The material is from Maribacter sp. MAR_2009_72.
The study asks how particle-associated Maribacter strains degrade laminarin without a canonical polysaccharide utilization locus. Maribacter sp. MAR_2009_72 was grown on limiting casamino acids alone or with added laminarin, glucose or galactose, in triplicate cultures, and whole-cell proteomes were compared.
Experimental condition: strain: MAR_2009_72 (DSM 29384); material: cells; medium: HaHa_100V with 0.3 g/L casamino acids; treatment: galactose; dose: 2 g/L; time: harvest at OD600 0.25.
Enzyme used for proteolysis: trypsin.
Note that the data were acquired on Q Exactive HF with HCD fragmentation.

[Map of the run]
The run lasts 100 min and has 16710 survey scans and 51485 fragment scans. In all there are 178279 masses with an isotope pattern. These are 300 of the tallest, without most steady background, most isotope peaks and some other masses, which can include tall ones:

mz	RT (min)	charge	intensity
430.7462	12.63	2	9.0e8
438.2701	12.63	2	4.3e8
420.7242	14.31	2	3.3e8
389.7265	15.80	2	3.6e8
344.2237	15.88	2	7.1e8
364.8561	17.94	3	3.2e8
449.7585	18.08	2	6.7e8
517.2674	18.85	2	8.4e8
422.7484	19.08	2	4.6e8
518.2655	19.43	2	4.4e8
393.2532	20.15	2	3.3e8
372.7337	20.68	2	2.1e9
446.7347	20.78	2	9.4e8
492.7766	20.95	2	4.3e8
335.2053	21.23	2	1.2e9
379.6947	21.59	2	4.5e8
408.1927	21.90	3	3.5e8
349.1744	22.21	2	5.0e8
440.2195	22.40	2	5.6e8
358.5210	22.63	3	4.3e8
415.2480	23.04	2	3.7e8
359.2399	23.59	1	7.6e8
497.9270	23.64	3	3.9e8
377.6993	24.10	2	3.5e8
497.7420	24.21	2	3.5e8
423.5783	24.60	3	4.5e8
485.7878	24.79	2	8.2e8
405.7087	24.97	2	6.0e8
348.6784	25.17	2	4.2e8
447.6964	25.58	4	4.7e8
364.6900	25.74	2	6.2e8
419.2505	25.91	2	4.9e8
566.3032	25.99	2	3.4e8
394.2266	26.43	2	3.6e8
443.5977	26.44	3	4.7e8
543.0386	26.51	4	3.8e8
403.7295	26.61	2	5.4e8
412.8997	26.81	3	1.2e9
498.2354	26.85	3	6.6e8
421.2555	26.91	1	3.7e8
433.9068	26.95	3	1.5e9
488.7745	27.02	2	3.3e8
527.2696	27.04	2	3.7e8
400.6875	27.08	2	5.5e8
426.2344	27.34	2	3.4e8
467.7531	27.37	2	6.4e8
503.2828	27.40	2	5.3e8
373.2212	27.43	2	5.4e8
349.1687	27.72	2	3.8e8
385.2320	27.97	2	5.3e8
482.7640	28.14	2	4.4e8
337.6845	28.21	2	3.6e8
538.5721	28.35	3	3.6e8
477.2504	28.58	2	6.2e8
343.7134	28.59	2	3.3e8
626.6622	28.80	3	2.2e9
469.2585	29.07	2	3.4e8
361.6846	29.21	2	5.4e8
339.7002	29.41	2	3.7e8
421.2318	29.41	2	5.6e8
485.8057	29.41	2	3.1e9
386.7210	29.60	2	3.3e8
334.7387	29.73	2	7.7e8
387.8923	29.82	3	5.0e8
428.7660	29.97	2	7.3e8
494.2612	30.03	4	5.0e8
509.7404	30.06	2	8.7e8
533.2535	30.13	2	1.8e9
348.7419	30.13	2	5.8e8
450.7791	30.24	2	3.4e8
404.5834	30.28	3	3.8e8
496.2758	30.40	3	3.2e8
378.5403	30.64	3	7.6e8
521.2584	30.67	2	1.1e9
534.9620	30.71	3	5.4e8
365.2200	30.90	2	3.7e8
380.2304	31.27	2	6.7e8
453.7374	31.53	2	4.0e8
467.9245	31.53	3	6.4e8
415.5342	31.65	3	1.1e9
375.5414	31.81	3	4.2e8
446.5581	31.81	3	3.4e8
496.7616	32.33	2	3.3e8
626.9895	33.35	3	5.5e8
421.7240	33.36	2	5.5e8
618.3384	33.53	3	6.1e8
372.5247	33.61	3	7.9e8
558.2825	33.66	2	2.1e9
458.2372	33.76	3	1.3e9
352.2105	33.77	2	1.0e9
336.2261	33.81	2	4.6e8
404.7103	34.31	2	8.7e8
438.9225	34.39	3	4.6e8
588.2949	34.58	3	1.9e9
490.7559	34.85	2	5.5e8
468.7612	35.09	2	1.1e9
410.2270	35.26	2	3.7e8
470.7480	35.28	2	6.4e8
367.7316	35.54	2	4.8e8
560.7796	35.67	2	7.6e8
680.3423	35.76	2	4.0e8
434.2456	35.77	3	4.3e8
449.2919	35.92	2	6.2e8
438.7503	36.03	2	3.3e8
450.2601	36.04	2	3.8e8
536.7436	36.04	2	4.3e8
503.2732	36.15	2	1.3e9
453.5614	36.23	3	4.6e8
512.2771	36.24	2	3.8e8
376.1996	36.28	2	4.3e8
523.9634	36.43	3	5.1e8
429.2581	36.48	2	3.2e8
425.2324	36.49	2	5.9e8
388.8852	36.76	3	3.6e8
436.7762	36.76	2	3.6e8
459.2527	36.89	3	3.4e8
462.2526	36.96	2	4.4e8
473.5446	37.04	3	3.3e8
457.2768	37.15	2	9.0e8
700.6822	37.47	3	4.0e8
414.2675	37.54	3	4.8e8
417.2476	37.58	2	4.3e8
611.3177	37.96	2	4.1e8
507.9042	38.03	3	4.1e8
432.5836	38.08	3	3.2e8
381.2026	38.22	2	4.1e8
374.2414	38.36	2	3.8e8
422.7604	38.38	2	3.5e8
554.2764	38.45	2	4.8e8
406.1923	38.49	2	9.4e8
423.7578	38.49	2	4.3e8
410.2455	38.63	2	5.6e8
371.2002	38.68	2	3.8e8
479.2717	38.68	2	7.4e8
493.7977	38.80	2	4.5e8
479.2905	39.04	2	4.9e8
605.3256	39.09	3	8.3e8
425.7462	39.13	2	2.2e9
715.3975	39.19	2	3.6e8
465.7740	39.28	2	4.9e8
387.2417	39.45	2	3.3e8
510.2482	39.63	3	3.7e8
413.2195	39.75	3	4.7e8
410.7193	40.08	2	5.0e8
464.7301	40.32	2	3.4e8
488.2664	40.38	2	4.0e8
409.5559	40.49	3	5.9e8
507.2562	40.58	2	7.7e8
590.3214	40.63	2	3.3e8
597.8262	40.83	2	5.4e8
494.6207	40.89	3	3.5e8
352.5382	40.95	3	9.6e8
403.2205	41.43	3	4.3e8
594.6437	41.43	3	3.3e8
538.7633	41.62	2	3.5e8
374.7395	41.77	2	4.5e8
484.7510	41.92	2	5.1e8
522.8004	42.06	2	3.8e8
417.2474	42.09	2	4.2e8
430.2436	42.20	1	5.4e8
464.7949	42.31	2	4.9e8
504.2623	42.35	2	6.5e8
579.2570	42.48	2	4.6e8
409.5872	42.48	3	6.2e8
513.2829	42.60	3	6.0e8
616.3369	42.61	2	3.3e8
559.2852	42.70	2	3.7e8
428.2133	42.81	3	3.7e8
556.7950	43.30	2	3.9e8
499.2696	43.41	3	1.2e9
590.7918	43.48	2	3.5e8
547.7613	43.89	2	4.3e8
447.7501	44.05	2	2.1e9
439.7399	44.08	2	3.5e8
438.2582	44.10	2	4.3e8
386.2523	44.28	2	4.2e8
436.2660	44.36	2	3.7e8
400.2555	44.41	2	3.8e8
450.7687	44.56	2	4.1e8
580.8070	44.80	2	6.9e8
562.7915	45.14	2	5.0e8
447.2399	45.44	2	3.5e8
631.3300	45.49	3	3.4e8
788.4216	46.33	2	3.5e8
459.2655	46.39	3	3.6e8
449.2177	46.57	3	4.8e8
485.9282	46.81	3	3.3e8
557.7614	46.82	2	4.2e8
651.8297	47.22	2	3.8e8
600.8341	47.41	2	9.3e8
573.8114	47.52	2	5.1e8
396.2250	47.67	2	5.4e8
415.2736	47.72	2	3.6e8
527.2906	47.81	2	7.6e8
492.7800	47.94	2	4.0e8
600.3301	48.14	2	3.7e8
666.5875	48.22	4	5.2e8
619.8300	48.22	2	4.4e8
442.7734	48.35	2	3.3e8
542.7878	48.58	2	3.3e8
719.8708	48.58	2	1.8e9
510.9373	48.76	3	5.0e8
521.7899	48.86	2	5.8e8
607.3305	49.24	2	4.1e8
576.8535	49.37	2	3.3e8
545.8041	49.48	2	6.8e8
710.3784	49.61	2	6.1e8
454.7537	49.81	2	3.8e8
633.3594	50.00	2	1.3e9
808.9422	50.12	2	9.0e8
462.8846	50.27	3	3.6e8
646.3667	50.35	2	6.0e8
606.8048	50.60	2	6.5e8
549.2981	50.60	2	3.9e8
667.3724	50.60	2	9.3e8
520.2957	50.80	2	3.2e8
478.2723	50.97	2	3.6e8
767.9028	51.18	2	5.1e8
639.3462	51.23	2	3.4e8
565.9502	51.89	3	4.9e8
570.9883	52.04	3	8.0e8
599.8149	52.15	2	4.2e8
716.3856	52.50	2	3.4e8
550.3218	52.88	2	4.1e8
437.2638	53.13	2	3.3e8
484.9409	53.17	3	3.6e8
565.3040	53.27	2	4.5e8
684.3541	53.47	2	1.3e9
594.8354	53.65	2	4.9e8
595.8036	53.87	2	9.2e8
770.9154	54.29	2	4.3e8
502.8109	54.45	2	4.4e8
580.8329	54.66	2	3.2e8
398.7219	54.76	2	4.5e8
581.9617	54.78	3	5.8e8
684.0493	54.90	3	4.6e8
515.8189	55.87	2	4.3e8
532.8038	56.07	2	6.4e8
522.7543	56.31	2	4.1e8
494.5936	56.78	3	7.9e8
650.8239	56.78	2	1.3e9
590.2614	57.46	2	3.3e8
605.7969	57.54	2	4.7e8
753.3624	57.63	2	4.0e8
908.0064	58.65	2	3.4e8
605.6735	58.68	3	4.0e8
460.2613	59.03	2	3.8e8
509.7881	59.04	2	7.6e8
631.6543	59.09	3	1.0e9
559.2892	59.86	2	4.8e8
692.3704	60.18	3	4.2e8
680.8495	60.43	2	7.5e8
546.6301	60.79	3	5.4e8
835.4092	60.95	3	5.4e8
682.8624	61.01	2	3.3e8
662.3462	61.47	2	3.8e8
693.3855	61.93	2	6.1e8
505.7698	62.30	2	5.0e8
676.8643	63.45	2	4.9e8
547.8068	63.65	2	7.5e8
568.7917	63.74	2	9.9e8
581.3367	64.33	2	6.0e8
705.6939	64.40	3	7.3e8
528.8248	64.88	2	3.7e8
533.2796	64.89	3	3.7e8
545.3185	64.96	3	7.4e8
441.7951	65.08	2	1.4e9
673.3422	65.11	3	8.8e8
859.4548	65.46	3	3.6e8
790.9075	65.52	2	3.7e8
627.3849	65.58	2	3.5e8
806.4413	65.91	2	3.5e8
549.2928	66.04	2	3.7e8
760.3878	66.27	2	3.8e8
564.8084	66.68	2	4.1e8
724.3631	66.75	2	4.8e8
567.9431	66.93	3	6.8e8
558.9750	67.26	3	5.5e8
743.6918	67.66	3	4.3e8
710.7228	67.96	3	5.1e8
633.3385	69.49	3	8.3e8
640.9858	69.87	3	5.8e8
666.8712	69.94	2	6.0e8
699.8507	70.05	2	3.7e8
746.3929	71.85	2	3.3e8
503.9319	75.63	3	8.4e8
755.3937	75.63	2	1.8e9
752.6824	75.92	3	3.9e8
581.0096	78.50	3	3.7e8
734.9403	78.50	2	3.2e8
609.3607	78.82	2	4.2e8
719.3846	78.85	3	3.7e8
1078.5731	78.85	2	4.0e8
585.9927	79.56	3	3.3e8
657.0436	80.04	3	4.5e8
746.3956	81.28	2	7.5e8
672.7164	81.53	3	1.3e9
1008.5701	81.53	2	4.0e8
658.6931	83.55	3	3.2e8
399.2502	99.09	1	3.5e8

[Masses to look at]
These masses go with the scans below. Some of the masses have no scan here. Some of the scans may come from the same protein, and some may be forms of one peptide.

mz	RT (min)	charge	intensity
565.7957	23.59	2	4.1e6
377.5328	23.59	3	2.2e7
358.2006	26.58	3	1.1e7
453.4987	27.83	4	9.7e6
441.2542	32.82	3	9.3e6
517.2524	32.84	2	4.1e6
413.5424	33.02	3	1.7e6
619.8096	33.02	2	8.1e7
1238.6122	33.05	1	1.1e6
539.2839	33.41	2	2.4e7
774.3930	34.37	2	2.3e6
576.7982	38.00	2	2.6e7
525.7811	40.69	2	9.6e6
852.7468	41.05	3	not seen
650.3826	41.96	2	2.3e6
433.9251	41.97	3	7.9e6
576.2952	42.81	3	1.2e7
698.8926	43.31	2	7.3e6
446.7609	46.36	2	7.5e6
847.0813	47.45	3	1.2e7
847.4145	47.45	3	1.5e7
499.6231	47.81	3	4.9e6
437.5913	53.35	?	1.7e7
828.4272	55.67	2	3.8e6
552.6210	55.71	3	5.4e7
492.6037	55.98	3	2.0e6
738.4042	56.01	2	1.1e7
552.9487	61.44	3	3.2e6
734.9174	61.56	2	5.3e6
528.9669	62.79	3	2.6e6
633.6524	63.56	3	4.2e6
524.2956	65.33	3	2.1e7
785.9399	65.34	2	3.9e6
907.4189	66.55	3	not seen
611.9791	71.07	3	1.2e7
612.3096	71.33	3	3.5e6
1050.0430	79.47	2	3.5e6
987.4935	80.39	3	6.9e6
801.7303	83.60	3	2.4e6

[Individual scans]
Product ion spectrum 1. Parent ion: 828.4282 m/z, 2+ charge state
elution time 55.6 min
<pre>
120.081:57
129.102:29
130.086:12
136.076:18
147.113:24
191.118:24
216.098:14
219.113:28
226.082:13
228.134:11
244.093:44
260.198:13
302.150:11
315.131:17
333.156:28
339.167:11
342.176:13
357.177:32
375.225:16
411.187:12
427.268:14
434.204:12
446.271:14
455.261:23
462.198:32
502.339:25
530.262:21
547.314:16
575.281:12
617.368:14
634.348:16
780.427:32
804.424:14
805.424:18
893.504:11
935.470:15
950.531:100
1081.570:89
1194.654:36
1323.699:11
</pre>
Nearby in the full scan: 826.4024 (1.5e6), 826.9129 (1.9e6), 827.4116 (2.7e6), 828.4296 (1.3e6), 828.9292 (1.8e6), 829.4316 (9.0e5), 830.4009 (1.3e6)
Matched peaks:
y1: 147.113
y2: 260.198
y4: 502.339
y5: 617.368
y6: 780.427
y7: 893.504
y8: 950.531
y9: 1081.570
y10: 1194.654
y11: 1323.699
b2: 219.113
b3: 333.156
b4: 462.198
b5: 575.281
y1-H2O: 129.102
y1-NH3: 130.086
a2: 191.118
a4: 434.204
NE-CO internal: 216.098
NE-H2O internal: 226.082
NE internal: 244.093
ANE internal: 315.131
NEL-H2O internal: 339.167
NEL internal: 357.177
immonium F: 120.081
immonium Y: 136.076
Candidates:
1. FANELMGLYDNKLK, probability 99%

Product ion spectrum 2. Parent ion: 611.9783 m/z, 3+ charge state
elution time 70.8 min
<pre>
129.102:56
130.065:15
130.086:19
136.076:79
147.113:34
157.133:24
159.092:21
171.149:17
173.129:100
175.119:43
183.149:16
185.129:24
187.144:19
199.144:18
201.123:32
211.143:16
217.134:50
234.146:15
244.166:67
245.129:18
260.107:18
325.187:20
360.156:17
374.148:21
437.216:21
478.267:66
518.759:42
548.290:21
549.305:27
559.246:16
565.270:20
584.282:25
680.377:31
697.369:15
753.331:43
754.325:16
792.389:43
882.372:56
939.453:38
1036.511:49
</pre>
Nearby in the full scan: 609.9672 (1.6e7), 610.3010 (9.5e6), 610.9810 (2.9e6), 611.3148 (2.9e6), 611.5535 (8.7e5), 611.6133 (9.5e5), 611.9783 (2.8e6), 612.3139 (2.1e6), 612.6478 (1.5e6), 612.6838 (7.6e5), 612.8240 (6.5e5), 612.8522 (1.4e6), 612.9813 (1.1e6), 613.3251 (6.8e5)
Matched peaks:
y1: 147.113
y2: 234.146
y4: 478.267
y5: 549.305
y7: 792.389
y8: 939.453
y9: 1036.511
y9++: 518.759
b2: 260.107
b3: 374.148
b5: 584.282
b6: 697.369
y1-H2O: 129.102
y1-NH3: 130.086
NPL internal: 325.187
PFD internal: 360.156
Candidates:
1. MQNPLLTPFDQAPFSK, probability 99%

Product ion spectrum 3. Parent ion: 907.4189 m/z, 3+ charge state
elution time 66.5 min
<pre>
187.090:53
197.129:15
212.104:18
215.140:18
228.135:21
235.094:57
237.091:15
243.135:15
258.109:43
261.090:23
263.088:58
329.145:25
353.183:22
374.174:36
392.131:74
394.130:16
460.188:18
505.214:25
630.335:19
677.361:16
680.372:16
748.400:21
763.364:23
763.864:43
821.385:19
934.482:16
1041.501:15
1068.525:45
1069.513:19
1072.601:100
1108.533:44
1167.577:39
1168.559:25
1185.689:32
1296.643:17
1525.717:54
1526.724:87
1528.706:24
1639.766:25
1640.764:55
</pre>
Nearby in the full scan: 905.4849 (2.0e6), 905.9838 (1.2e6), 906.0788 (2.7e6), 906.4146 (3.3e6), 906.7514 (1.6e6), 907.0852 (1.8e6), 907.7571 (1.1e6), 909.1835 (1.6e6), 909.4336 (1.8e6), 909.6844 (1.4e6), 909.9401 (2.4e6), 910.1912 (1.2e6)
Matched peaks:
y6: 677.361
y7: 748.400
y8: 934.482
y10: 1108.533
Candidates:
1. GADAVEQDSKGDYYISSWASGTVWK, probability 60%
Further peaks fit a co-eluting peptide: MMELMADAAINPNFTQEEFEKEK, charge 3, m/z 906.08; its peaks: b2 263.088, b3 392.131, b4 505.214, y12 1525.717, y13 1639.766

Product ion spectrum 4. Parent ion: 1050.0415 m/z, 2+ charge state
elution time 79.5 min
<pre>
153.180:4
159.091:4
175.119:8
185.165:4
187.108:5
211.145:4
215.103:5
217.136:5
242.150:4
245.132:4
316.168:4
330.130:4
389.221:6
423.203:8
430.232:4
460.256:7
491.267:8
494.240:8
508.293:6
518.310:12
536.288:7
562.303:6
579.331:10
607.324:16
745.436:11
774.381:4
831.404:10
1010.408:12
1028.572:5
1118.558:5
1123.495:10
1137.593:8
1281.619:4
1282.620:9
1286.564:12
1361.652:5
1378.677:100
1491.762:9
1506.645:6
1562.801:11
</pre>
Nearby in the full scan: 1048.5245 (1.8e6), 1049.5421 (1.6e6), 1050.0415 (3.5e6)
Matched peaks:
y1: 175.119
y4: 518.310
y6: 745.436
y10: 1118.558
y11: 1281.619
y12: 1378.677
y13: 1491.762
y14: 1562.801
b4: 423.203
b5: 536.288
b6: 607.324
y12-NH3: 1361.652
a5: 508.293
a6: 579.331
IP internal: 211.145
GIA internal: 242.150
FGIA internal: 389.221
y11 M+1: 1282.620
Candidates:
1. AFFGIAIPYGNSDNIPFVR via the M+1 peak, probability 99%

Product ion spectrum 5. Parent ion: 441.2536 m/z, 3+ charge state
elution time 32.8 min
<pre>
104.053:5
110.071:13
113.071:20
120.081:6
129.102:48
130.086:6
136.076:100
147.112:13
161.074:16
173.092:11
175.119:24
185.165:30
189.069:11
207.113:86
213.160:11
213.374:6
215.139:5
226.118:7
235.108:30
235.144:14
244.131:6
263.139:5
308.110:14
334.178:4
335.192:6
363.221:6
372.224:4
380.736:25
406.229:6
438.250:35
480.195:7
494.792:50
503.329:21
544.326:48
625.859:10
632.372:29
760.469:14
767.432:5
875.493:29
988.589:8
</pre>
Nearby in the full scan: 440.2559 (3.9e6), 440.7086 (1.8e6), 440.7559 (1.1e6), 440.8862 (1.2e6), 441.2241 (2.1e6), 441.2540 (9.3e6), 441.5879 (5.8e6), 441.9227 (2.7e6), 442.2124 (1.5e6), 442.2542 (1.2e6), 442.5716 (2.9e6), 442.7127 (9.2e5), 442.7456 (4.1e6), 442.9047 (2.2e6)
Matched peaks:
y1: 147.112
y4: 503.329
y5: 632.372
y6: 760.469
y6++: 380.736
y10++: 625.859
y1-H2O: 129.102
y1-NH3: 130.086
y6-NH3++: 372.224
immonium Y: 136.076
Candidates:
1. AVEYVKEVRTK, probability 90%
2. AVYEVKEVRTK, probability 5%
The peaks leave doubt about the order of one residue pair.

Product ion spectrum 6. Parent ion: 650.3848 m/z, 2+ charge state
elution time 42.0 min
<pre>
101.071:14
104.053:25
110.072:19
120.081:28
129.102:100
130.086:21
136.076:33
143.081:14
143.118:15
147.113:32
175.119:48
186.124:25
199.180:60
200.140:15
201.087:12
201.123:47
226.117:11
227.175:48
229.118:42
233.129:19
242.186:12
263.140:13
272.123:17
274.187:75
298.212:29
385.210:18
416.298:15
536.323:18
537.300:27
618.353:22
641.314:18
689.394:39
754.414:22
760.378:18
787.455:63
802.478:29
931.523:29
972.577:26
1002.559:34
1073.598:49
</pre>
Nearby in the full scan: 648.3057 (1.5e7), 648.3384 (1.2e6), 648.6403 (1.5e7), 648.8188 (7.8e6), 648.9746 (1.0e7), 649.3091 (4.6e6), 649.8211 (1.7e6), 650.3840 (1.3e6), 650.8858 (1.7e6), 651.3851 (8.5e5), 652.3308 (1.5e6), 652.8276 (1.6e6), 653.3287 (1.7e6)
Matched peaks:
y1: 175.119
y3: 416.298
y5: 618.353
y6: 689.394
y7: 802.478
y8: 931.523
y9: 1002.559
y10: 1073.598
y10++: 537.300
b2: 227.175
b3: 298.212
a2: 199.180
AAE internal: 272.123
LAAE internal: 385.210
Candidates:
1. LLAAELASDKIR, probability 99%

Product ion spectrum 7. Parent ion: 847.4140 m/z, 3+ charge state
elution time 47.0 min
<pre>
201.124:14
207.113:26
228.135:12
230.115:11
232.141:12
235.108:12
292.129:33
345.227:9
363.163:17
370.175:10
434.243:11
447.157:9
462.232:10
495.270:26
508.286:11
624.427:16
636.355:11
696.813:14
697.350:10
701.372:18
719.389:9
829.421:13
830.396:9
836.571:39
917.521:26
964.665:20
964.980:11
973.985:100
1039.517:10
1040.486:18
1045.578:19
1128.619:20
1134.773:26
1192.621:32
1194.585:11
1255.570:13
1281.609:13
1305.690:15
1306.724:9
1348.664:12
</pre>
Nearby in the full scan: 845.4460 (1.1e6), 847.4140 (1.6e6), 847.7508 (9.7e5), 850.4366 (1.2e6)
Matched peaks:
y5: 495.270
y7: 697.350
y13: 1348.664
y18++: 973.985
y19++: 1039.517
b2: 235.108
b3: 292.129
b4: 363.163
b5: 462.232
y18-H2O++: 964.980
a2: 207.113
a5: 434.243
GAV internal: 228.135
Candidates:
1. AYGAVMPPIYQTSTYAQTTPGGHK via the M+1 peak, probability 90%

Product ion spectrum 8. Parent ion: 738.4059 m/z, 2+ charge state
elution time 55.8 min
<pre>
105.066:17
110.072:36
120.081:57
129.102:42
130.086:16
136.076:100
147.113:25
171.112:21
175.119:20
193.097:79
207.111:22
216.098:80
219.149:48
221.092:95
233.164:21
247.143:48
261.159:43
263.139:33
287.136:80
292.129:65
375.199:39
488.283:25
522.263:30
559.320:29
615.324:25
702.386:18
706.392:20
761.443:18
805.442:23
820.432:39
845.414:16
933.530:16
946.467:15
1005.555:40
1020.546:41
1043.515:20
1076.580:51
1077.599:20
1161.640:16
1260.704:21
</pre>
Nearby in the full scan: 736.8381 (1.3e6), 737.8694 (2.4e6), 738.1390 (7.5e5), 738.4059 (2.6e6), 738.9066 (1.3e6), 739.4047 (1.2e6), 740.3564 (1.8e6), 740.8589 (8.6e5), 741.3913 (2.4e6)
Matched peaks:
y1: 147.113
y8: 805.442
y10: 1005.555
y12: 1161.640
b11: 946.467
y1-H2O: 129.102
y1-NH3: 130.086
Candidates:
1. GSGLGVSITSSVNIGK, probability 85%
Further peaks fit a co-eluting peptide: GYAYSINFALNNK, charge 2, m/z 737.87; its peaks: b2 221.092, b3 292.129, y3 375.199, y4 488.283, y5 559.320, y7 820.432, y9 1020.546

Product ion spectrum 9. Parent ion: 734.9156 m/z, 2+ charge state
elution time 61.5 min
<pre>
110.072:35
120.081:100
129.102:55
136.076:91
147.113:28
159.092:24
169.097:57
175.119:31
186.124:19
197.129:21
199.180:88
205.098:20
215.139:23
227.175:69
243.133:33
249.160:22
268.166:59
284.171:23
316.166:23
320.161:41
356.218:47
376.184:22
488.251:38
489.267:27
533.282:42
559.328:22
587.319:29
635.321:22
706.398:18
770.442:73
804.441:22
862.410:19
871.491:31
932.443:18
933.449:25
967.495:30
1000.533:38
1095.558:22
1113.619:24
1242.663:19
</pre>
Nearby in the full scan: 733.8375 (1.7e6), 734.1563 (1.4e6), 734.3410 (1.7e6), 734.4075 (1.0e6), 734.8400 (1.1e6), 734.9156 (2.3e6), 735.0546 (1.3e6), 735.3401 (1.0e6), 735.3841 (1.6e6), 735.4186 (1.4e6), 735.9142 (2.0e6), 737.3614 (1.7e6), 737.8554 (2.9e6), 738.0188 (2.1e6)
Matched peaks:
y1: 147.113
y3: 376.184
y4: 489.267
y7: 770.442
y8: 871.491
y9: 1000.533
y10: 1113.619
y11: 1242.663
b2: 227.175
b3: 356.218
y1-H2O: 129.102
a2: 199.180
Candidates:
1. LLEIETPALINDK, probability 99%
Further peaks fit a co-eluting peptide: GGFIQYTGIPNFR, charge 2, m/z 735.38; its peaks: y1 175.119, y4 533.282, y7 804.441, y8 967.495, y9 1095.558

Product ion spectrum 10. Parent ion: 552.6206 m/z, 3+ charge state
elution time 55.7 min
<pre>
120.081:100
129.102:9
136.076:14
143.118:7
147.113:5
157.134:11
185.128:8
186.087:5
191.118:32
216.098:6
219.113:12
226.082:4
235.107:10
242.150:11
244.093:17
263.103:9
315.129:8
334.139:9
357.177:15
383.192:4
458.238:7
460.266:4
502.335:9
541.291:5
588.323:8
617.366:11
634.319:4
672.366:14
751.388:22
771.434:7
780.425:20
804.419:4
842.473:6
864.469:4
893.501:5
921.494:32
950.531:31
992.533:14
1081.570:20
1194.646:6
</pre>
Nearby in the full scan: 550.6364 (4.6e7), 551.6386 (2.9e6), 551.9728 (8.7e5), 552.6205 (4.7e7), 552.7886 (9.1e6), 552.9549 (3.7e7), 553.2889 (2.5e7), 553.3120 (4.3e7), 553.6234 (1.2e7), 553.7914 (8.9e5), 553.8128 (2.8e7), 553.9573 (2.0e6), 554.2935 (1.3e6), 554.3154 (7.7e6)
The same neutral mass as scan 1, in a different charge state and at about the same time. Recurring here: that scan's b2, y1, y4, y5, y6, y8, y9 and y10.
Matched peaks:
y1: 147.113
y4: 502.335
y5: 617.366
y6: 780.425
y8: 950.531
y9: 1081.570
y9++: 541.291
y10: 1194.646
b2: 219.113
y1-H2O: 129.102
a2: 191.118
AN internal: 186.087
NE-CO internal: 216.098
NE-H2O internal: 226.082
NE internal: 244.093
ANE internal: 315.129
NEL internal: 357.177
immonium F: 120.081
immonium Y: 136.076
Candidates:
1. FANELMGLYDNKLK, probability 99%
Further peaks fit a co-eluting peptide: LAGLYQWVR, charge 2, m/z 553.31; its peaks: b2 185.128, b3 242.150, y3 460.266, y4 588.323, y5 751.388, y6 864.469, y7 921.494, y8 992.533

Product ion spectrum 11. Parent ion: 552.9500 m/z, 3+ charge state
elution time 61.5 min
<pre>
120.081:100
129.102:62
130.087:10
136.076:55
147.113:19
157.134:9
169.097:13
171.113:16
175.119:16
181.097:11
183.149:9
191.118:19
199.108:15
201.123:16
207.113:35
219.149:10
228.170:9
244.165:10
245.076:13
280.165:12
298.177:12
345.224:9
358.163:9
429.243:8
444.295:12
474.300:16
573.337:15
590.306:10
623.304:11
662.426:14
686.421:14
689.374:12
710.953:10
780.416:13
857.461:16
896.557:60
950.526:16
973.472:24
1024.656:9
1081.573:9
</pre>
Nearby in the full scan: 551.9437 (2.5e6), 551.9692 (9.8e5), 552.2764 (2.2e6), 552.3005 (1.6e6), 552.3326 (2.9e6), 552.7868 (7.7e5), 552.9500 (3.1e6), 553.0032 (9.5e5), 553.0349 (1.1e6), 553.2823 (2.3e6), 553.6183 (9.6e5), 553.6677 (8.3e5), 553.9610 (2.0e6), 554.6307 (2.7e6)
Compared with scan 1, this peptide measures about 0.99 Da heavier. Shared peaks include scan 1's y1, y6, y8 and y9.
Matched peaks:
y1: 147.113
y6: 780.416
y8: 950.526
y9: 1081.573
y1-H2O: 129.102
y1-NH3: 130.087
a2: 191.118
N[+0.9840]EL internal: 358.163
immonium F: 120.081
immonium Y: 136.076
Candidates:
1. FAN[+0.9840]ELMGLYDNKLK, probability 65%
2. FANELMGLYDNKLK via the M+1 peak, probability 10%
The 1 Da shift has two readings: isotope or deamidation.

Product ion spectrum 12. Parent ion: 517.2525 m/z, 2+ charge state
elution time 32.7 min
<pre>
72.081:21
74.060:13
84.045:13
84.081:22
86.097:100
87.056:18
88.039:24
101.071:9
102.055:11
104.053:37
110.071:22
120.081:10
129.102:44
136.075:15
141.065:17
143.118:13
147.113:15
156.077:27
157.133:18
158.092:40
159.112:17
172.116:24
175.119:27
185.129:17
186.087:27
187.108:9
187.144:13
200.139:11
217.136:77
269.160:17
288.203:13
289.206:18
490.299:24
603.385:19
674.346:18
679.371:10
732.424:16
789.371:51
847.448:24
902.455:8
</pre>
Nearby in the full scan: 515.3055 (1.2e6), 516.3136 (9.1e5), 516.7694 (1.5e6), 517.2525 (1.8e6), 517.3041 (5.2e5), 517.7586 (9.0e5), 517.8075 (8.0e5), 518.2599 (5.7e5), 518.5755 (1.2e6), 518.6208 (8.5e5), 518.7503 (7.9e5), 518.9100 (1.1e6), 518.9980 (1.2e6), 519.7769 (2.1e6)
Matched peaks:
y1: 175.119
y5: 674.346
y6: 789.371
y7: 902.455
y1-NH3: 158.092
a2: 217.136
immonium V: 72.081
immonium E-H2O: 84.045
immonium L/I: 86.097
immonium D: 88.039
immonium Q: 101.071
immonium E: 102.055
immonium M: 104.053
Candidates:
1. MIDE[+14.0157]QVER, probability 45%
2. MIDEQVE[+14.0157]R, probability 45%
The site of the modification is ambiguous.

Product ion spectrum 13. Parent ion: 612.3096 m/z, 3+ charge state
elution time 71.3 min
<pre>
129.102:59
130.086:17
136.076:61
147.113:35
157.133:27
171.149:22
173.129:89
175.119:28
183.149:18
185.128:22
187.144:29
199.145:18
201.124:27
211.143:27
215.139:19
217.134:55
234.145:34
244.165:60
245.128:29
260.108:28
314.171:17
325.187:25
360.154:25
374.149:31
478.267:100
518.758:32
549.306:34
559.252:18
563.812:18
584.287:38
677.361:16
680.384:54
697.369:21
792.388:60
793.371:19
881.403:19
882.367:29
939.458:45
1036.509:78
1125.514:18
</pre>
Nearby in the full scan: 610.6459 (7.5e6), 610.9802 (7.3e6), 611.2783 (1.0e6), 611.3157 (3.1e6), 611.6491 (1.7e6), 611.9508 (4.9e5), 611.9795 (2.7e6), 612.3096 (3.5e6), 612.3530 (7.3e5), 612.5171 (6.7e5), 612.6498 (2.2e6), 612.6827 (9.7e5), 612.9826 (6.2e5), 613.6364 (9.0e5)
Matched peaks:
y1: 147.113
y2: 234.145
y4: 478.267
y5: 549.306
y6: 677.361
y7: 792.388
y8: 939.458
y9: 1036.509
y9++: 518.758
b2: 260.108
b3: 374.149
b5: 584.287
b6: 697.369
y1-H2O: 129.102
y1-NH3: 130.086
PL-CO internal: 183.149
LT-CO internal: 187.144
PL internal: 211.143
LT internal: 215.139
PF-CO internal: 217.134
PF internal: 245.128
NPL internal: 325.187
PFD internal: 360.154
PFDQA internal: 559.252
Candidates:
1. MQNPLLTPFDQAPFSK via the M+1 peak, probability 99%

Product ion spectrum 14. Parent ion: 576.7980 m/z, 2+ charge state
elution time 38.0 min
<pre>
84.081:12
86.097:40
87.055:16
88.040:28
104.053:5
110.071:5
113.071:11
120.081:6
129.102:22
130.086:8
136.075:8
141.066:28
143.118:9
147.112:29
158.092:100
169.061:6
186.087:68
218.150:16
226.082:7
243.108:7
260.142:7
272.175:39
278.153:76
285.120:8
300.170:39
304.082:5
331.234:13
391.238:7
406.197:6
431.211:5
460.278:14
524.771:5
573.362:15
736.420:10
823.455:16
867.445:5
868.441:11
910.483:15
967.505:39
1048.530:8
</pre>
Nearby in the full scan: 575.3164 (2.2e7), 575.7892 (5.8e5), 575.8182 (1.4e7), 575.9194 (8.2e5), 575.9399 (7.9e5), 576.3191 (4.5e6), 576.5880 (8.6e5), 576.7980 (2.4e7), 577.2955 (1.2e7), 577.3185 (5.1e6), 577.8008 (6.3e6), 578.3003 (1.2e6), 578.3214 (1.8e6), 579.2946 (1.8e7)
Matched peaks:
y1: 147.112
y2: 218.150
y3: 331.234
y4: 460.278
y5: 573.362
y6: 736.420
y7: 823.455
y8: 910.483
y9: 967.505
b2: 186.087
b3: 243.108
y1-H2O: 129.102
y1-NH3: 130.086
b2-NH3: 169.061
b3-NH3: 226.082
a1: 87.055
a2: 158.092
YLE internal: 406.197
immonium K-NH3: 84.081
immonium L/I: 86.097
immonium Y: 136.075
Candidates:
1. NAGSSYLEIAK, probability 99%

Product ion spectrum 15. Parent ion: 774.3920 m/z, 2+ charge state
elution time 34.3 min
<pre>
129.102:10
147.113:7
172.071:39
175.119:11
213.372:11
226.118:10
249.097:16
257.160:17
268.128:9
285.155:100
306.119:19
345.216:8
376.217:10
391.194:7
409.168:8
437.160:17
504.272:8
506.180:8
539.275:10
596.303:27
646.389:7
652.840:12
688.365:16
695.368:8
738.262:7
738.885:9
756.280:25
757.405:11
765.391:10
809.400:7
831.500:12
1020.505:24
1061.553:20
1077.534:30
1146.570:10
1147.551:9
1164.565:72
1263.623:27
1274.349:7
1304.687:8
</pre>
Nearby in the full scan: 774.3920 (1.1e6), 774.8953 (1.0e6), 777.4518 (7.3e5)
Matched peaks:
y1: 147.113
y4: 376.217
y5: 539.275
y6: 596.303
y7: 695.368
y8: 809.400
y10: 1020.505
y11: 1077.534
y12: 1164.565
y13: 1263.623
b2: 172.071
b3: 285.155
y1-H2O: 129.102
y12-H2O: 1146.570
y12-NH3: 1147.551
b3-NH3: 268.128
a3: 257.160
precursor-H2O++: 765.391
Candidates:
1. NGLVSGPNNVGYGTAK, probability 99%

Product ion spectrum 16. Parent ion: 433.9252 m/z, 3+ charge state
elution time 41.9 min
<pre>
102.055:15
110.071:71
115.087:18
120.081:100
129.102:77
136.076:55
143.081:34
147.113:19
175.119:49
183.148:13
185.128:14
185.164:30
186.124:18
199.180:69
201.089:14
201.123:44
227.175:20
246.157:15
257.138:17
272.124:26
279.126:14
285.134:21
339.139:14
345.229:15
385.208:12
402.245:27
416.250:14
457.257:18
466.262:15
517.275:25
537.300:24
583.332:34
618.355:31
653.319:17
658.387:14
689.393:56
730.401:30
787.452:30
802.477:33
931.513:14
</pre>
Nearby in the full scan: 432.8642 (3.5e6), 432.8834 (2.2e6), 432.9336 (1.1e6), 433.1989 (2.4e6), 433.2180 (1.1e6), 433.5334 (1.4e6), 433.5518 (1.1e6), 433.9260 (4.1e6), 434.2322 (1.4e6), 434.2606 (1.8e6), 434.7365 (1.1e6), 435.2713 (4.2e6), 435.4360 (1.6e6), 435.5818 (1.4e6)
The same neutral mass as scan 6, at another charge and at about the same time. Recurring here: scan 6's b2, y1, y5, y6, y7, y8 and y10++.
Matched peaks:
y1: 175.119
y5: 618.355
y6: 689.393
y7: 802.477
y8: 931.513
y8++: 466.262
y10++: 537.300
b2: 227.175
y8-H2O++: 457.257
a2: 199.180
AAE internal: 272.124
LAAE internal: 385.208
immonium E: 102.055
Candidates:
1. LLAAELASDKIR, probability 99%

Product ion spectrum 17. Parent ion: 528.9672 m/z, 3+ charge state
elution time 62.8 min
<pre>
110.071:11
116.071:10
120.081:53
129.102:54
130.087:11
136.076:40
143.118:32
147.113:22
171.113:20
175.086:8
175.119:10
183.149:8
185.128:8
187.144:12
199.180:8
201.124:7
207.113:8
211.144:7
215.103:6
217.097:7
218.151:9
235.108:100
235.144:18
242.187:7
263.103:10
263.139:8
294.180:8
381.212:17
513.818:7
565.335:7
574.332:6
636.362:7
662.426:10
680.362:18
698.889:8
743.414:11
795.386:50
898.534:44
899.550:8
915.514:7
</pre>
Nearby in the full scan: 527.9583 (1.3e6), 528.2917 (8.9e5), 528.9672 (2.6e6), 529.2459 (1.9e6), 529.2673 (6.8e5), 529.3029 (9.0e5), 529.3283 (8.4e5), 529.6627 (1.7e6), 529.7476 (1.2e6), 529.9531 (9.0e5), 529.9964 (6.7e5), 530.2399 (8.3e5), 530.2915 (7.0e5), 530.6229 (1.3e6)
Matched peaks:
y1: 147.113
y2: 218.151
y8: 915.514
y11++: 636.362
y13++: 743.414
b2: 171.113
y1-H2O: 129.102
y1-NH3: 130.087
y2-NH3: 201.124
y12-H2O++: 698.889
a2: 143.118
Candidates:
1. VAE[+14.0157]LDKDLENLLAK, probability 40%

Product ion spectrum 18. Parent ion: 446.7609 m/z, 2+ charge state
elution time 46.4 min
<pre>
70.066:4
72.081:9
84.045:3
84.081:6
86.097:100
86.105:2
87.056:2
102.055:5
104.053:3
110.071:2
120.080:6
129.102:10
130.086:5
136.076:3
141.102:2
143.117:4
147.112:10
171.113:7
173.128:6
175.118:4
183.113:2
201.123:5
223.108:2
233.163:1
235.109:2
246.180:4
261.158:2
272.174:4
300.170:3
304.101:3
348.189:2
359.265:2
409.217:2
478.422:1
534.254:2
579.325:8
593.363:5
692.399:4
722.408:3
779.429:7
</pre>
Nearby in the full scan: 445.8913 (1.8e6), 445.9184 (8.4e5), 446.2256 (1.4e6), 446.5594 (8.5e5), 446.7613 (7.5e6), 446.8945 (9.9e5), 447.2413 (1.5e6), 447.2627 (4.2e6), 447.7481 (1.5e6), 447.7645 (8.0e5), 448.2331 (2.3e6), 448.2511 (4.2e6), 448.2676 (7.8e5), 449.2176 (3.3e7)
Matched peaks:
y1: 147.112
y2: 246.180
y3: 359.265
y5: 593.363
y6: 722.408
y7: 779.429
b2: 171.113
b5: 534.254
y1-H2O: 129.102
y1-NH3: 130.086
a2: 143.117
FL-CO internal: 233.163
SF internal: 235.109
FL internal: 261.158
SFL internal: 348.189
immonium V: 72.081
immonium E-H2O: 84.045
immonium K-NH3: 84.081
immonium L/I: 86.097
immonium E: 102.055
immonium F: 120.080
Candidates:
1. LGESFLVK, probability 99%

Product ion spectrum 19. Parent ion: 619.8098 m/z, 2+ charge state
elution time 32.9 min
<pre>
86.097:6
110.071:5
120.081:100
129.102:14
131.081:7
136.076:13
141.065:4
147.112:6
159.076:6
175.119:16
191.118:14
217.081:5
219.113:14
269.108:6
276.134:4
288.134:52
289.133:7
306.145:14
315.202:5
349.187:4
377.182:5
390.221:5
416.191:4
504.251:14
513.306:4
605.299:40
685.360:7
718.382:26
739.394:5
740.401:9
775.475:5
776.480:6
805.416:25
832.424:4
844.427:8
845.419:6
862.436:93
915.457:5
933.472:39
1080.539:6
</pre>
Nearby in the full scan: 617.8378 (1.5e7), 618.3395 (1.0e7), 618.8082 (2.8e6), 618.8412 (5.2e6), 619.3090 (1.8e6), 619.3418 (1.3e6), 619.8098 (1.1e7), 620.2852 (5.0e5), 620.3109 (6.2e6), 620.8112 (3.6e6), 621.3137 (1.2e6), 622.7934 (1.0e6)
Matched peaks:
y1: 175.119
y4: 504.251
y5: 605.299
y6: 718.382
y7: 805.416
y8: 862.436
y9: 933.472
y10: 1080.539
b2: 159.076
b3: 306.145
b4: 377.182
y8-H2O: 844.427
y9-H2O: 915.457
b2-H2O: 141.065
b3-H2O: 288.134
b5-H2O: 416.191
a2: 131.081
a4: 349.187
FA-CO internal: 191.118
FA internal: 219.113
FAG internal: 276.134
immonium L/I: 86.097
immonium F: 120.081
Candidates:
1. GTFAGSLTNTNR, probability 99%

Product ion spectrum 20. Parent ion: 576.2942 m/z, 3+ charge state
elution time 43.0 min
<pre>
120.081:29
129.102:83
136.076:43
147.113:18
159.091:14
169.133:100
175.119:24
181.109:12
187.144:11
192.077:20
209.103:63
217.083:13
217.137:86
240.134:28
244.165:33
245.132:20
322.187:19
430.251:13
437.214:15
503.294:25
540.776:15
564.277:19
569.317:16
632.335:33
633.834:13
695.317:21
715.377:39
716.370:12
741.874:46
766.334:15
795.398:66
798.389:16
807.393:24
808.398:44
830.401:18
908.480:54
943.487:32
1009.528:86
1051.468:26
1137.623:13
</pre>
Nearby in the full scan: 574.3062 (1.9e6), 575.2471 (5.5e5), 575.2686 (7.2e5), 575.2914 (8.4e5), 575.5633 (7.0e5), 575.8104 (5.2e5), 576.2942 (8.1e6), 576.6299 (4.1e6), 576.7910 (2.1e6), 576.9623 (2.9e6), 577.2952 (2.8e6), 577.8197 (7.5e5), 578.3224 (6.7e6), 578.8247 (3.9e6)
Matched peaks:
y1: 175.119
y4: 503.294
y5: 632.335
y6: 795.398
y7: 908.480
y8: 1009.528
y9: 1137.623
y9++: 569.317
y10++: 633.834
y12++: 741.874
y13++: 807.393
b2: 245.132
y13-H2O++: 798.389
a2: 217.137
TD internal: 217.083
immonium Y: 136.076
Candidates:
1. IMTDEKTLYENTIR, probability 99%

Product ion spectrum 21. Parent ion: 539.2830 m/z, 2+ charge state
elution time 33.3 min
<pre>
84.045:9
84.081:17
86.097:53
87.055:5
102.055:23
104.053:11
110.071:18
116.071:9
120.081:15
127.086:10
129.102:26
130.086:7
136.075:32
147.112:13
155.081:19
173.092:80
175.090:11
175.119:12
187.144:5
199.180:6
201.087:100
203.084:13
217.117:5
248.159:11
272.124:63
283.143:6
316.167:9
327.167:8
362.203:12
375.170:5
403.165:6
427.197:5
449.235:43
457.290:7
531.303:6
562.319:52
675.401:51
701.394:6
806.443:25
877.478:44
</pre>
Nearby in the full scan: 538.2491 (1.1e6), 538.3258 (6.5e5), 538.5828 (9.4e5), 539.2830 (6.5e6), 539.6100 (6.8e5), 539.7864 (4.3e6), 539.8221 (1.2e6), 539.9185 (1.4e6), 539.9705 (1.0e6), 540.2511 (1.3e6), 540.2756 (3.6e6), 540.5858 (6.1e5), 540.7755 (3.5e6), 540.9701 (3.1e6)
Matched peaks:
y1: 147.112
y2: 248.159
y3: 362.203
y4: 449.235
y5: 562.319
y6: 675.401
y7: 806.443
y8: 877.478
b2: 201.087
b3: 272.124
b4: 403.165
y1-H2O: 129.102
y1-NH3: 130.086
a2: 173.092
a4: 375.170
AM-CO internal: 175.090
AM internal: 203.084
AML internal: 316.167
immonium E-H2O: 84.045
immonium K-NH3: 84.081
immonium L/I: 86.097
immonium N: 87.055
immonium E: 102.055
immonium M: 104.053
Candidates:
1. AEAMLLSNTK, probability 99%

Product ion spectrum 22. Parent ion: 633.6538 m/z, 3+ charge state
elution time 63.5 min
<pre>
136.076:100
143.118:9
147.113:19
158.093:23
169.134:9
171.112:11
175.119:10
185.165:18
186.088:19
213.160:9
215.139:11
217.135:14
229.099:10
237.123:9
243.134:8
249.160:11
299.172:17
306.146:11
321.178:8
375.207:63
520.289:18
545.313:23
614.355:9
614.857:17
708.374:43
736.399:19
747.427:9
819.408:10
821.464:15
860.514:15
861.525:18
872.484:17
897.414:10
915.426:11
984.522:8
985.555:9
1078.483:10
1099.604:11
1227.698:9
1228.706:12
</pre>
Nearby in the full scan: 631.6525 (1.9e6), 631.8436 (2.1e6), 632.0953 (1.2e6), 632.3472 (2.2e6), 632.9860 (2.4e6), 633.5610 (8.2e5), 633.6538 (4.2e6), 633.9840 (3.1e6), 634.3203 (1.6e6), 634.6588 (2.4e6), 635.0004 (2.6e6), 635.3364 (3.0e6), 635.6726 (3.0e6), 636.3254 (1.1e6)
Matched peaks:
y1: 147.113
y3: 375.207
y5: 545.313
y6: 708.374
y7: 821.464
y8: 984.522
b7: 915.426
b8: 1078.483
y13-NH3++: 819.408
b7-H2O: 897.414
a2: 217.135
GL-CO internal: 143.118
GL internal: 171.112
PM internal: 229.099
immonium Y: 136.076
Candidates:
1. LMKDYYTYLYGLPMK, probability 90%
Further peaks fit a co-eluting peptide: NAIEPFQNITSHILSSK, charge 3, m/z 633.67; its peaks: b2 186.088, b3 299.172, y3 321.178, y8 872.484, y10 1099.604

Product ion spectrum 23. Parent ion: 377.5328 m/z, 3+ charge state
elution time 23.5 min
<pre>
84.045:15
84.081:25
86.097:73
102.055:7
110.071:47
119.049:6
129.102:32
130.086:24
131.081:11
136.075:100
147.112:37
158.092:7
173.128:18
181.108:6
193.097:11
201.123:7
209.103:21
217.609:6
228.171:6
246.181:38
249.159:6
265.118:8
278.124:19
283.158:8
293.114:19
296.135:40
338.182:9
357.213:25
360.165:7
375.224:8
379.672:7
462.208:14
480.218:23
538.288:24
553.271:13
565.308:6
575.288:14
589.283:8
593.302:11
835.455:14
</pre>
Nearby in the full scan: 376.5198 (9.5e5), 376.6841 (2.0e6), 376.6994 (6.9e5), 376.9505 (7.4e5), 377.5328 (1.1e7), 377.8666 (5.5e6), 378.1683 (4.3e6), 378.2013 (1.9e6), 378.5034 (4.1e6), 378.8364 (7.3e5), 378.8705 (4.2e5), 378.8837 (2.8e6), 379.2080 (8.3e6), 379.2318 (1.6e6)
Matched peaks:
y1: 147.112
y2: 246.181
y3: 375.224
y4: 538.288
y7: 835.455
b3: 296.135
b5: 480.218
b6: 593.302
y1-H2O: 129.102
y1-NH3: 130.086
y2-H2O: 228.171
y3-H2O: 357.213
b3-H2O: 278.124
b5-H2O: 462.208
b6-H2O: 575.288
a2: 131.081
a6: 565.308
SL-CO internal: 173.128
AH-CO internal: 181.108
SL internal: 201.123
AH internal: 209.103
YE-CO internal: 265.118
YE internal: 293.114
immonium E-H2O: 84.045
immonium K-NH3: 84.081
immonium L/I: 86.097
immonium E: 102.055
immonium H: 110.071
immonium Y: 136.075
Candidates:
1. SAHPSLYEVK, probability 99%

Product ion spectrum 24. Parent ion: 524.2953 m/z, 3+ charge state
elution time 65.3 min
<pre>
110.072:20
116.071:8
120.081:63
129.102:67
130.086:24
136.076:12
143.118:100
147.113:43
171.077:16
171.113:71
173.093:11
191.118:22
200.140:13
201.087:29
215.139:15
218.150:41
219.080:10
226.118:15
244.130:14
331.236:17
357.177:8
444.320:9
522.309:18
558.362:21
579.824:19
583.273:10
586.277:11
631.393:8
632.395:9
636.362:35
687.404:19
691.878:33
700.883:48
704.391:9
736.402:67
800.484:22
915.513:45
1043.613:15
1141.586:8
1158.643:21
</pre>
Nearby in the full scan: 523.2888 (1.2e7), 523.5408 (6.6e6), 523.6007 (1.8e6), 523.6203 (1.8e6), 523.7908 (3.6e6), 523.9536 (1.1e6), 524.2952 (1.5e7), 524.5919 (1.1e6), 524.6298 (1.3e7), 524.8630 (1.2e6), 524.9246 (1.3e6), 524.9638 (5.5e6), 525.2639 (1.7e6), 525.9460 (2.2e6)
Matched peaks:
y1: 147.113
y2: 218.150
y3: 331.236
y4: 444.320
y5: 558.362
y6: 687.404
y7: 800.484
y8: 915.513
y9: 1043.613
y9++: 522.309
y10: 1158.643
y10++: 579.824
y11++: 636.362
y12++: 700.883
y13++: 736.402
b2: 171.113
y1-H2O: 129.102
y1-NH3: 130.086
y2-H2O: 200.140
y12-H2O++: 691.878
a2: 143.118
AE-CO internal: 173.093
AE internal: 201.087
DK internal: 244.130
LEN internal: 357.177
Candidates:
1. VAELDKDLENLLAK, probability 99%

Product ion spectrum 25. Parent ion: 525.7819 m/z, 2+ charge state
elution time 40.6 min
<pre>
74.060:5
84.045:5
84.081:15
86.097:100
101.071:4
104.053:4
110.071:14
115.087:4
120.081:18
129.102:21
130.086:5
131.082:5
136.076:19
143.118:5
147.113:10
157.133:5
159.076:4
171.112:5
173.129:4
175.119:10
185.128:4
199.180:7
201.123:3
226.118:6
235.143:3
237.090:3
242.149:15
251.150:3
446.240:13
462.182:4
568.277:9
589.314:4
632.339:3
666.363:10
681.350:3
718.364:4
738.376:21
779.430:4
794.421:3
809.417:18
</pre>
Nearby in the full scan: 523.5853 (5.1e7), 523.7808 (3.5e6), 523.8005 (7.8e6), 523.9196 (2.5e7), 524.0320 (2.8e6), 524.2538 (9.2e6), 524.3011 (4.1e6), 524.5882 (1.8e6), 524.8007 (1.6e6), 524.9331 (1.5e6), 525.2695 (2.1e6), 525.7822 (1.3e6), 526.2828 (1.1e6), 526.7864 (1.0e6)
Matched peaks:
y1: 175.119
y4: 568.277
y5: 681.350
y6: 738.376
y7: 809.417
b3: 242.149
a2: 101.071
GI-CO internal: 143.118
IA-CO internal: 157.133
GI internal: 171.112
IA internal: 185.128
immonium T: 74.060
immonium E-H2O: 84.045
immonium L/I: 86.097
immonium Y: 136.076
Candidates:
1. AGIAGLYTER, probability 99%

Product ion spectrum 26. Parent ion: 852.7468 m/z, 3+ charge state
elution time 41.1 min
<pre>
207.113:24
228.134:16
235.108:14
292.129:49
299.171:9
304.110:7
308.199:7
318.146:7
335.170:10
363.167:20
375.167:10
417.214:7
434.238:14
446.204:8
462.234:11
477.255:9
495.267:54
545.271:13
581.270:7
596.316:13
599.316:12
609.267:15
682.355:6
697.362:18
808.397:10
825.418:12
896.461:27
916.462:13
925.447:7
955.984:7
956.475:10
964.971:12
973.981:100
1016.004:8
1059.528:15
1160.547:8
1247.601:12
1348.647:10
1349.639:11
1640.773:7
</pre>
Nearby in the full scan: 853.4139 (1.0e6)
Matched peaks:
y5: 495.267
y6: 596.316
y7: 697.362
y8: 825.418
y9: 896.461
y10: 1059.528
y11: 1160.547
y12: 1247.601
y13: 1348.647
y17++: 925.447
y18++: 973.981
b2: 235.108
b3: 292.129
b4: 363.167
b5: 462.234
b6: 609.267
b9: 916.462
y8-NH3: 808.397
y18-H2O++: 964.971
b6-CH4SO: 545.271
a2: 207.113
a4: 335.170
a5: 434.238
a6: 581.270
GAV internal: 228.134
PPI internal: 308.199
AVM[+15.9949] internal: 318.146
GAVM[+15.9949] internal: 375.167
PPIYQ internal: 599.316
y13 M+1: 1349.639
Candidates:
1. AYGAVM[+15.9949]PPIYQTSTYAQTTPGGHK via the M+1 peak, probability 99%

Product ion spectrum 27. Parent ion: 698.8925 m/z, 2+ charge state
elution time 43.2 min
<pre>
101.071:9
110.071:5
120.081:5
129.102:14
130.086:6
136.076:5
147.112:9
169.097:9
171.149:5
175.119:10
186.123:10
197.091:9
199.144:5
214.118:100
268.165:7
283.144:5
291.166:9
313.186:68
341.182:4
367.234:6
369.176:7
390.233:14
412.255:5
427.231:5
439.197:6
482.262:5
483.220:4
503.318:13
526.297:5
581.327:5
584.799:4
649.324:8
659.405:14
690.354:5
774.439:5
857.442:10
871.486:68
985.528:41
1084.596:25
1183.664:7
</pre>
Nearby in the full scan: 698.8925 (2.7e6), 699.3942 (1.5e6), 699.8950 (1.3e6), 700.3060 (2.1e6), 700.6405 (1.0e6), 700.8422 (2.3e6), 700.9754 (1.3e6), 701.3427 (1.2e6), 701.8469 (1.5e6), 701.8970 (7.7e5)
Matched peaks:
y1: 147.112
y3: 291.166
y4: 390.233
y5: 503.318
y7: 659.405
y8: 774.439
y9: 871.486
y10: 985.528
y11: 1084.596
y12: 1183.664
b2: 214.118
b3: 313.186
b4: 412.255
b5: 526.297
y1-H2O: 129.102
y1-NH3: 130.086
b2-NH3: 197.091
a2: 186.123
VV-CO internal: 171.149
VV internal: 199.144
PDGV internal: 369.176
NVVN internal: 427.231
PDGVI internal: 482.262
PDGVIV internal: 581.327
Candidates:
1. VNVVNPDGVIVGSK, probability 99%

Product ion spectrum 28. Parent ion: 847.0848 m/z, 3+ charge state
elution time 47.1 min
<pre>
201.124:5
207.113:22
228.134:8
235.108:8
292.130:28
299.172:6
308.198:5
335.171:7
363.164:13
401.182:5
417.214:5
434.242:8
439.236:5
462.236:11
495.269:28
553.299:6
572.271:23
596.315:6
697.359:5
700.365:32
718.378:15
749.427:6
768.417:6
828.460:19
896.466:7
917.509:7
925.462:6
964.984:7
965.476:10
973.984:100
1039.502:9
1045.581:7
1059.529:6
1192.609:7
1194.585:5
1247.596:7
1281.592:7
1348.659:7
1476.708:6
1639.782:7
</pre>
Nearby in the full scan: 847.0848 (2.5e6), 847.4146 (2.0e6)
Matched peaks:
y5: 495.269
y6: 596.315
y7: 697.359
y9: 896.466
y10: 1059.529
y12: 1247.596
y13: 1348.659
y14: 1476.708
y15: 1639.782
y17++: 925.462
y18++: 973.984
y19++: 1039.502
b2: 235.108
b3: 292.130
b4: 363.164
b5: 462.236
y11-NH3++: 572.271
y18-H2O++: 964.984
y18-NH3++: 965.476
a2: 207.113
a4: 335.171
a5: 434.242
GAV internal: 228.134
PPI internal: 308.198
MPPI internal: 439.236
PPIYQT internal: 700.365
Candidates:
1. AYGAVMPPIYQTSTYAQTTPGGHK, probability 99%

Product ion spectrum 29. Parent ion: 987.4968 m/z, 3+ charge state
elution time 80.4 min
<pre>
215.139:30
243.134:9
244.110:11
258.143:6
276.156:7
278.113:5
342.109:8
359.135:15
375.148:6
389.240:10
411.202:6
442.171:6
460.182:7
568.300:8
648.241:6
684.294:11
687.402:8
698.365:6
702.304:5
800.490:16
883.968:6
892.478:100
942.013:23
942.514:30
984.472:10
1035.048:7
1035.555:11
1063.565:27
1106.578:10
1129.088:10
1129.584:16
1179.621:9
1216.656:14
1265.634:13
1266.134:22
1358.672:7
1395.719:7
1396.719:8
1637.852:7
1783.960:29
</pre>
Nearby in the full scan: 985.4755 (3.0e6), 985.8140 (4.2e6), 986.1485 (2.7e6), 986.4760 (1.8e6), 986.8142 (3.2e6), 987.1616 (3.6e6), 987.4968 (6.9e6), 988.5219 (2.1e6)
Matched peaks:
y2: 276.156
y3: 389.240
y6: 687.402
y7: 800.490
y11: 1216.656
y15: 1783.960
y15++: 892.478
y16++: 942.013
y17++: 1035.048
y18++: 1063.565
y19++: 1129.088
y20++: 1179.621
y22++: 1265.634
y23++: 1358.672
b2: 243.134
b6: 702.304
y2-H2O: 258.143
y15-NH3++: 883.968
b3-H2O: 411.202
b6-H2O: 684.294
a2: 215.139
WG internal: 244.110
WGD internal: 359.135
MGW internal: 375.148
WGDT internal: 460.182
PWQR internal: 568.300
y16++ M+1: 942.514
y17++ M+1: 1035.555
y19++ M+1: 1129.584
y22++ M+1: 1266.134
Candidates:
1. EIWGDTMGWVPWQRPGFDLGLQLEK via the M+2 peak, probability 99%

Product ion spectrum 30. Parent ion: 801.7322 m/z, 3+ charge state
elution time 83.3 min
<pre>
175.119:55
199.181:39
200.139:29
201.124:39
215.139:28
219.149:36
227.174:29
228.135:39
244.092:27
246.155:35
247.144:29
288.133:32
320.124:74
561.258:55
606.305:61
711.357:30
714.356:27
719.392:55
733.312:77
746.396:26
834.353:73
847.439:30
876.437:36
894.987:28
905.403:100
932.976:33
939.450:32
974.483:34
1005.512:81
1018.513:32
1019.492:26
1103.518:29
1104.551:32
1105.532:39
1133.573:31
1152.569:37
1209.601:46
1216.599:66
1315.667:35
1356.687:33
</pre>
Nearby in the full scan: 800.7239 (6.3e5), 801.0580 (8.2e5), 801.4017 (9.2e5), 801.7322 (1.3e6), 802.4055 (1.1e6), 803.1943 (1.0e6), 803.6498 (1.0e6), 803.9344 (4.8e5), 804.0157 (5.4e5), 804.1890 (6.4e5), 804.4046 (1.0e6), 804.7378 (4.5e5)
Matched peaks: none made
Candidates: no reliable match

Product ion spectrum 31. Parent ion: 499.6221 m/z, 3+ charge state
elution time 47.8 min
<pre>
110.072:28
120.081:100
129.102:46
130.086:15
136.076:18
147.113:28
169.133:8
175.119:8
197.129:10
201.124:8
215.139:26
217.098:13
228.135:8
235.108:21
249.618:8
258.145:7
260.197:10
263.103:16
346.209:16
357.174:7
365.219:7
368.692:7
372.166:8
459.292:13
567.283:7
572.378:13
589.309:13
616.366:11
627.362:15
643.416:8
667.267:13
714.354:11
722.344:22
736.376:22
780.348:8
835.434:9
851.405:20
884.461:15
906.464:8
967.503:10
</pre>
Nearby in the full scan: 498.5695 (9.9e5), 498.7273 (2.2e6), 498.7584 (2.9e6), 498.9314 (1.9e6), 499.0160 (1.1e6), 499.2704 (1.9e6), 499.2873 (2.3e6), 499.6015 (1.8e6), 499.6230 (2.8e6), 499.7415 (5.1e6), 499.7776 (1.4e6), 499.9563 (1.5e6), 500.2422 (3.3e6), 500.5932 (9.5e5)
Matched peaks:
y1: 147.113
y3: 346.209
y4: 459.292
y5: 572.378
y6: 643.416
y11++: 627.362
y1-H2O: 129.102
y1-NH3: 130.086
y2-NH3: 258.145
b6-H2O: 722.344
b7-H2O: 835.434
b8-H2O: 906.464
a2: 215.139
Candidates:
1. ELPREDIALIAQK via the M+1 peak, probability 99%

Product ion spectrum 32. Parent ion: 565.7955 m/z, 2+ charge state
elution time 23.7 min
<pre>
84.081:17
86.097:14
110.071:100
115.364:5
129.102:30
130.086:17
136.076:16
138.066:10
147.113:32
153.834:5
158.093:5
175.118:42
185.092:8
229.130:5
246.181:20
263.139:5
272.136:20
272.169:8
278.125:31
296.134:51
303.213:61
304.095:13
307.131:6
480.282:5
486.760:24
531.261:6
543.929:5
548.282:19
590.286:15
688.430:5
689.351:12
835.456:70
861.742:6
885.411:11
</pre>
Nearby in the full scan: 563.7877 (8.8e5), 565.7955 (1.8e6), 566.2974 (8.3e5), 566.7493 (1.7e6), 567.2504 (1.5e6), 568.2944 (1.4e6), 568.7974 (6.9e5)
The same neutral mass as scan 23, at another charge and at about the same time. Recurring here: that scan's b3, y1, y2 and y7.
Matched peaks:
y1: 147.113
y2: 246.181
y7: 835.456
y8++: 486.760
b3: 296.134
b8: 885.411
y1-H2O: 129.102
y1-NH3: 130.086
b3-H2O: 278.125
PS internal: 185.092
PSLYEV internal: 689.351
immonium K-NH3: 84.081
immonium L/I: 86.097
immonium H: 110.071
immonium Y: 136.076
Candidates:
1. SAHPSLYEVK, probability 90%

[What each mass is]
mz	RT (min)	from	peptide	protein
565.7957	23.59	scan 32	SAHPSLYEVK	-
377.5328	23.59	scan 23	SAHPSLYEVK	-
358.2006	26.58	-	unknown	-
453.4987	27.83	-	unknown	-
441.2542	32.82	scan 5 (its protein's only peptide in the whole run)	AVEYVKEVRTK	DNA-binding response regulator (A0A223V267) (rests on one peptide)
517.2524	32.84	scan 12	MIDE[+14.0157]QVER (site uncertain)	-
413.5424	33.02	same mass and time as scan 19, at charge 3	GTFAGSLTNTNR	-
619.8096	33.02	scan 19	GTFAGSLTNTNR	-
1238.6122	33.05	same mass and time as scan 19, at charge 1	GTFAGSLTNTNR	-
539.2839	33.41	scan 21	AEAMLLSNTK	-
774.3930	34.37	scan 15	NGLVSGPNNVGYGTAK	Bifunctional aldolase/short-chain dehydrogenase (A0ABU7INZ4)
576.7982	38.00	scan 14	NAGSSYLEIAK	-
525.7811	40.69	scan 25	AGIAGLYTER	Bifunctional aldolase/short-chain dehydrogenase (A0ABU7INZ4)
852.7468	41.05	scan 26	AYGAVM[+15.9949]PPIYQTSTYAQTTPGGHK via the M+1 peak	-
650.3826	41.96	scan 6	LLAAELASDKIR	Bifunctional aldolase/short-chain dehydrogenase (A0ABU7INZ4)
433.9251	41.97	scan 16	LLAAELASDKIR	Bifunctional aldolase/short-chain dehydrogenase (A0ABU7INZ4)
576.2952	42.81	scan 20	IMTDEKTLYENTIR	-
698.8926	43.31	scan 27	VNVVNPDGVIVGSK	Bifunctional aldolase/short-chain dehydrogenase (A0ABU7INZ4)
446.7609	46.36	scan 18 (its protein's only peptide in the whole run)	LGESFLVK	Surface antigen (A0A1H4JE69) (rests on one peptide)
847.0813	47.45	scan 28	AYGAVMPPIYQTSTYAQTTPGGHK	-
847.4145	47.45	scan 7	AYGAVMPPIYQTSTYAQTTPGGHK via the M+1 peak	-
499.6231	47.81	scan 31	ELPREDIALIAQK via the M+1 peak	-
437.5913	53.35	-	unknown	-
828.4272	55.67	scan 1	FANELMGLYDNKLK	-
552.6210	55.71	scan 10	FANELMGLYDNKLK	-
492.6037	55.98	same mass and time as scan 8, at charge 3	GSGLGVSITSSVNIGK	-
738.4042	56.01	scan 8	GSGLGVSITSSVNIGK	-
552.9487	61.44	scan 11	FAN[+0.9840]ELMGLYDNKLK (uncertain)	-
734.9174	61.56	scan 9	LLEIETPALINDK	-
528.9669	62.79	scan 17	VAE[+14.0157]LDKDLENLLAK (only a guess)	-
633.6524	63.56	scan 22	LMKDYYTYLYGLPMK	-
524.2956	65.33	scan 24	VAELDKDLENLLAK	-
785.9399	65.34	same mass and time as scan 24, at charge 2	VAELDKDLENLLAK	-
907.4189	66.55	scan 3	GADAVEQDSKGDYYISSWASGTVWK (uncertain)	-
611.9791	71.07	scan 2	MQNPLLTPFDQAPFSK	-
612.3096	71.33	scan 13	MQNPLLTPFDQAPFSK via the M+1 peak	-
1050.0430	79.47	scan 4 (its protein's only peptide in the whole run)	AFFGIAIPYGNSDNIPFVR via the M+1 peak	Surface antigen (A0A1H4JE69) (rests on one peptide)
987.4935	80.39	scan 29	EIWGDTMGWVPWQRPGFDLGLQLEK via the M+2 peak	Bifunctional aldolase/short-chain dehydrogenase (A0ABU7INZ4)
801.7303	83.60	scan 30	unknown	-

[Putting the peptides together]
- Scans 4 and 18: 2 peptides of Surface antigen (SAMN05192540_0320, A0A1H4JE69, Maribacter dokdonensis). These scans cover residues 106-113 and 697-715 of its 854 residues.
- Scans 6, 15, 16, 25, 27 and 29: 5 peptides of Bifunctional aldolase/short-chain dehydrogenase (V1I91_01265, A0ABU7INZ4, Maribacter cobaltidurans). These scans cover residues 83-92, 163-187, 579-594 and 603-628 of its 699 residues.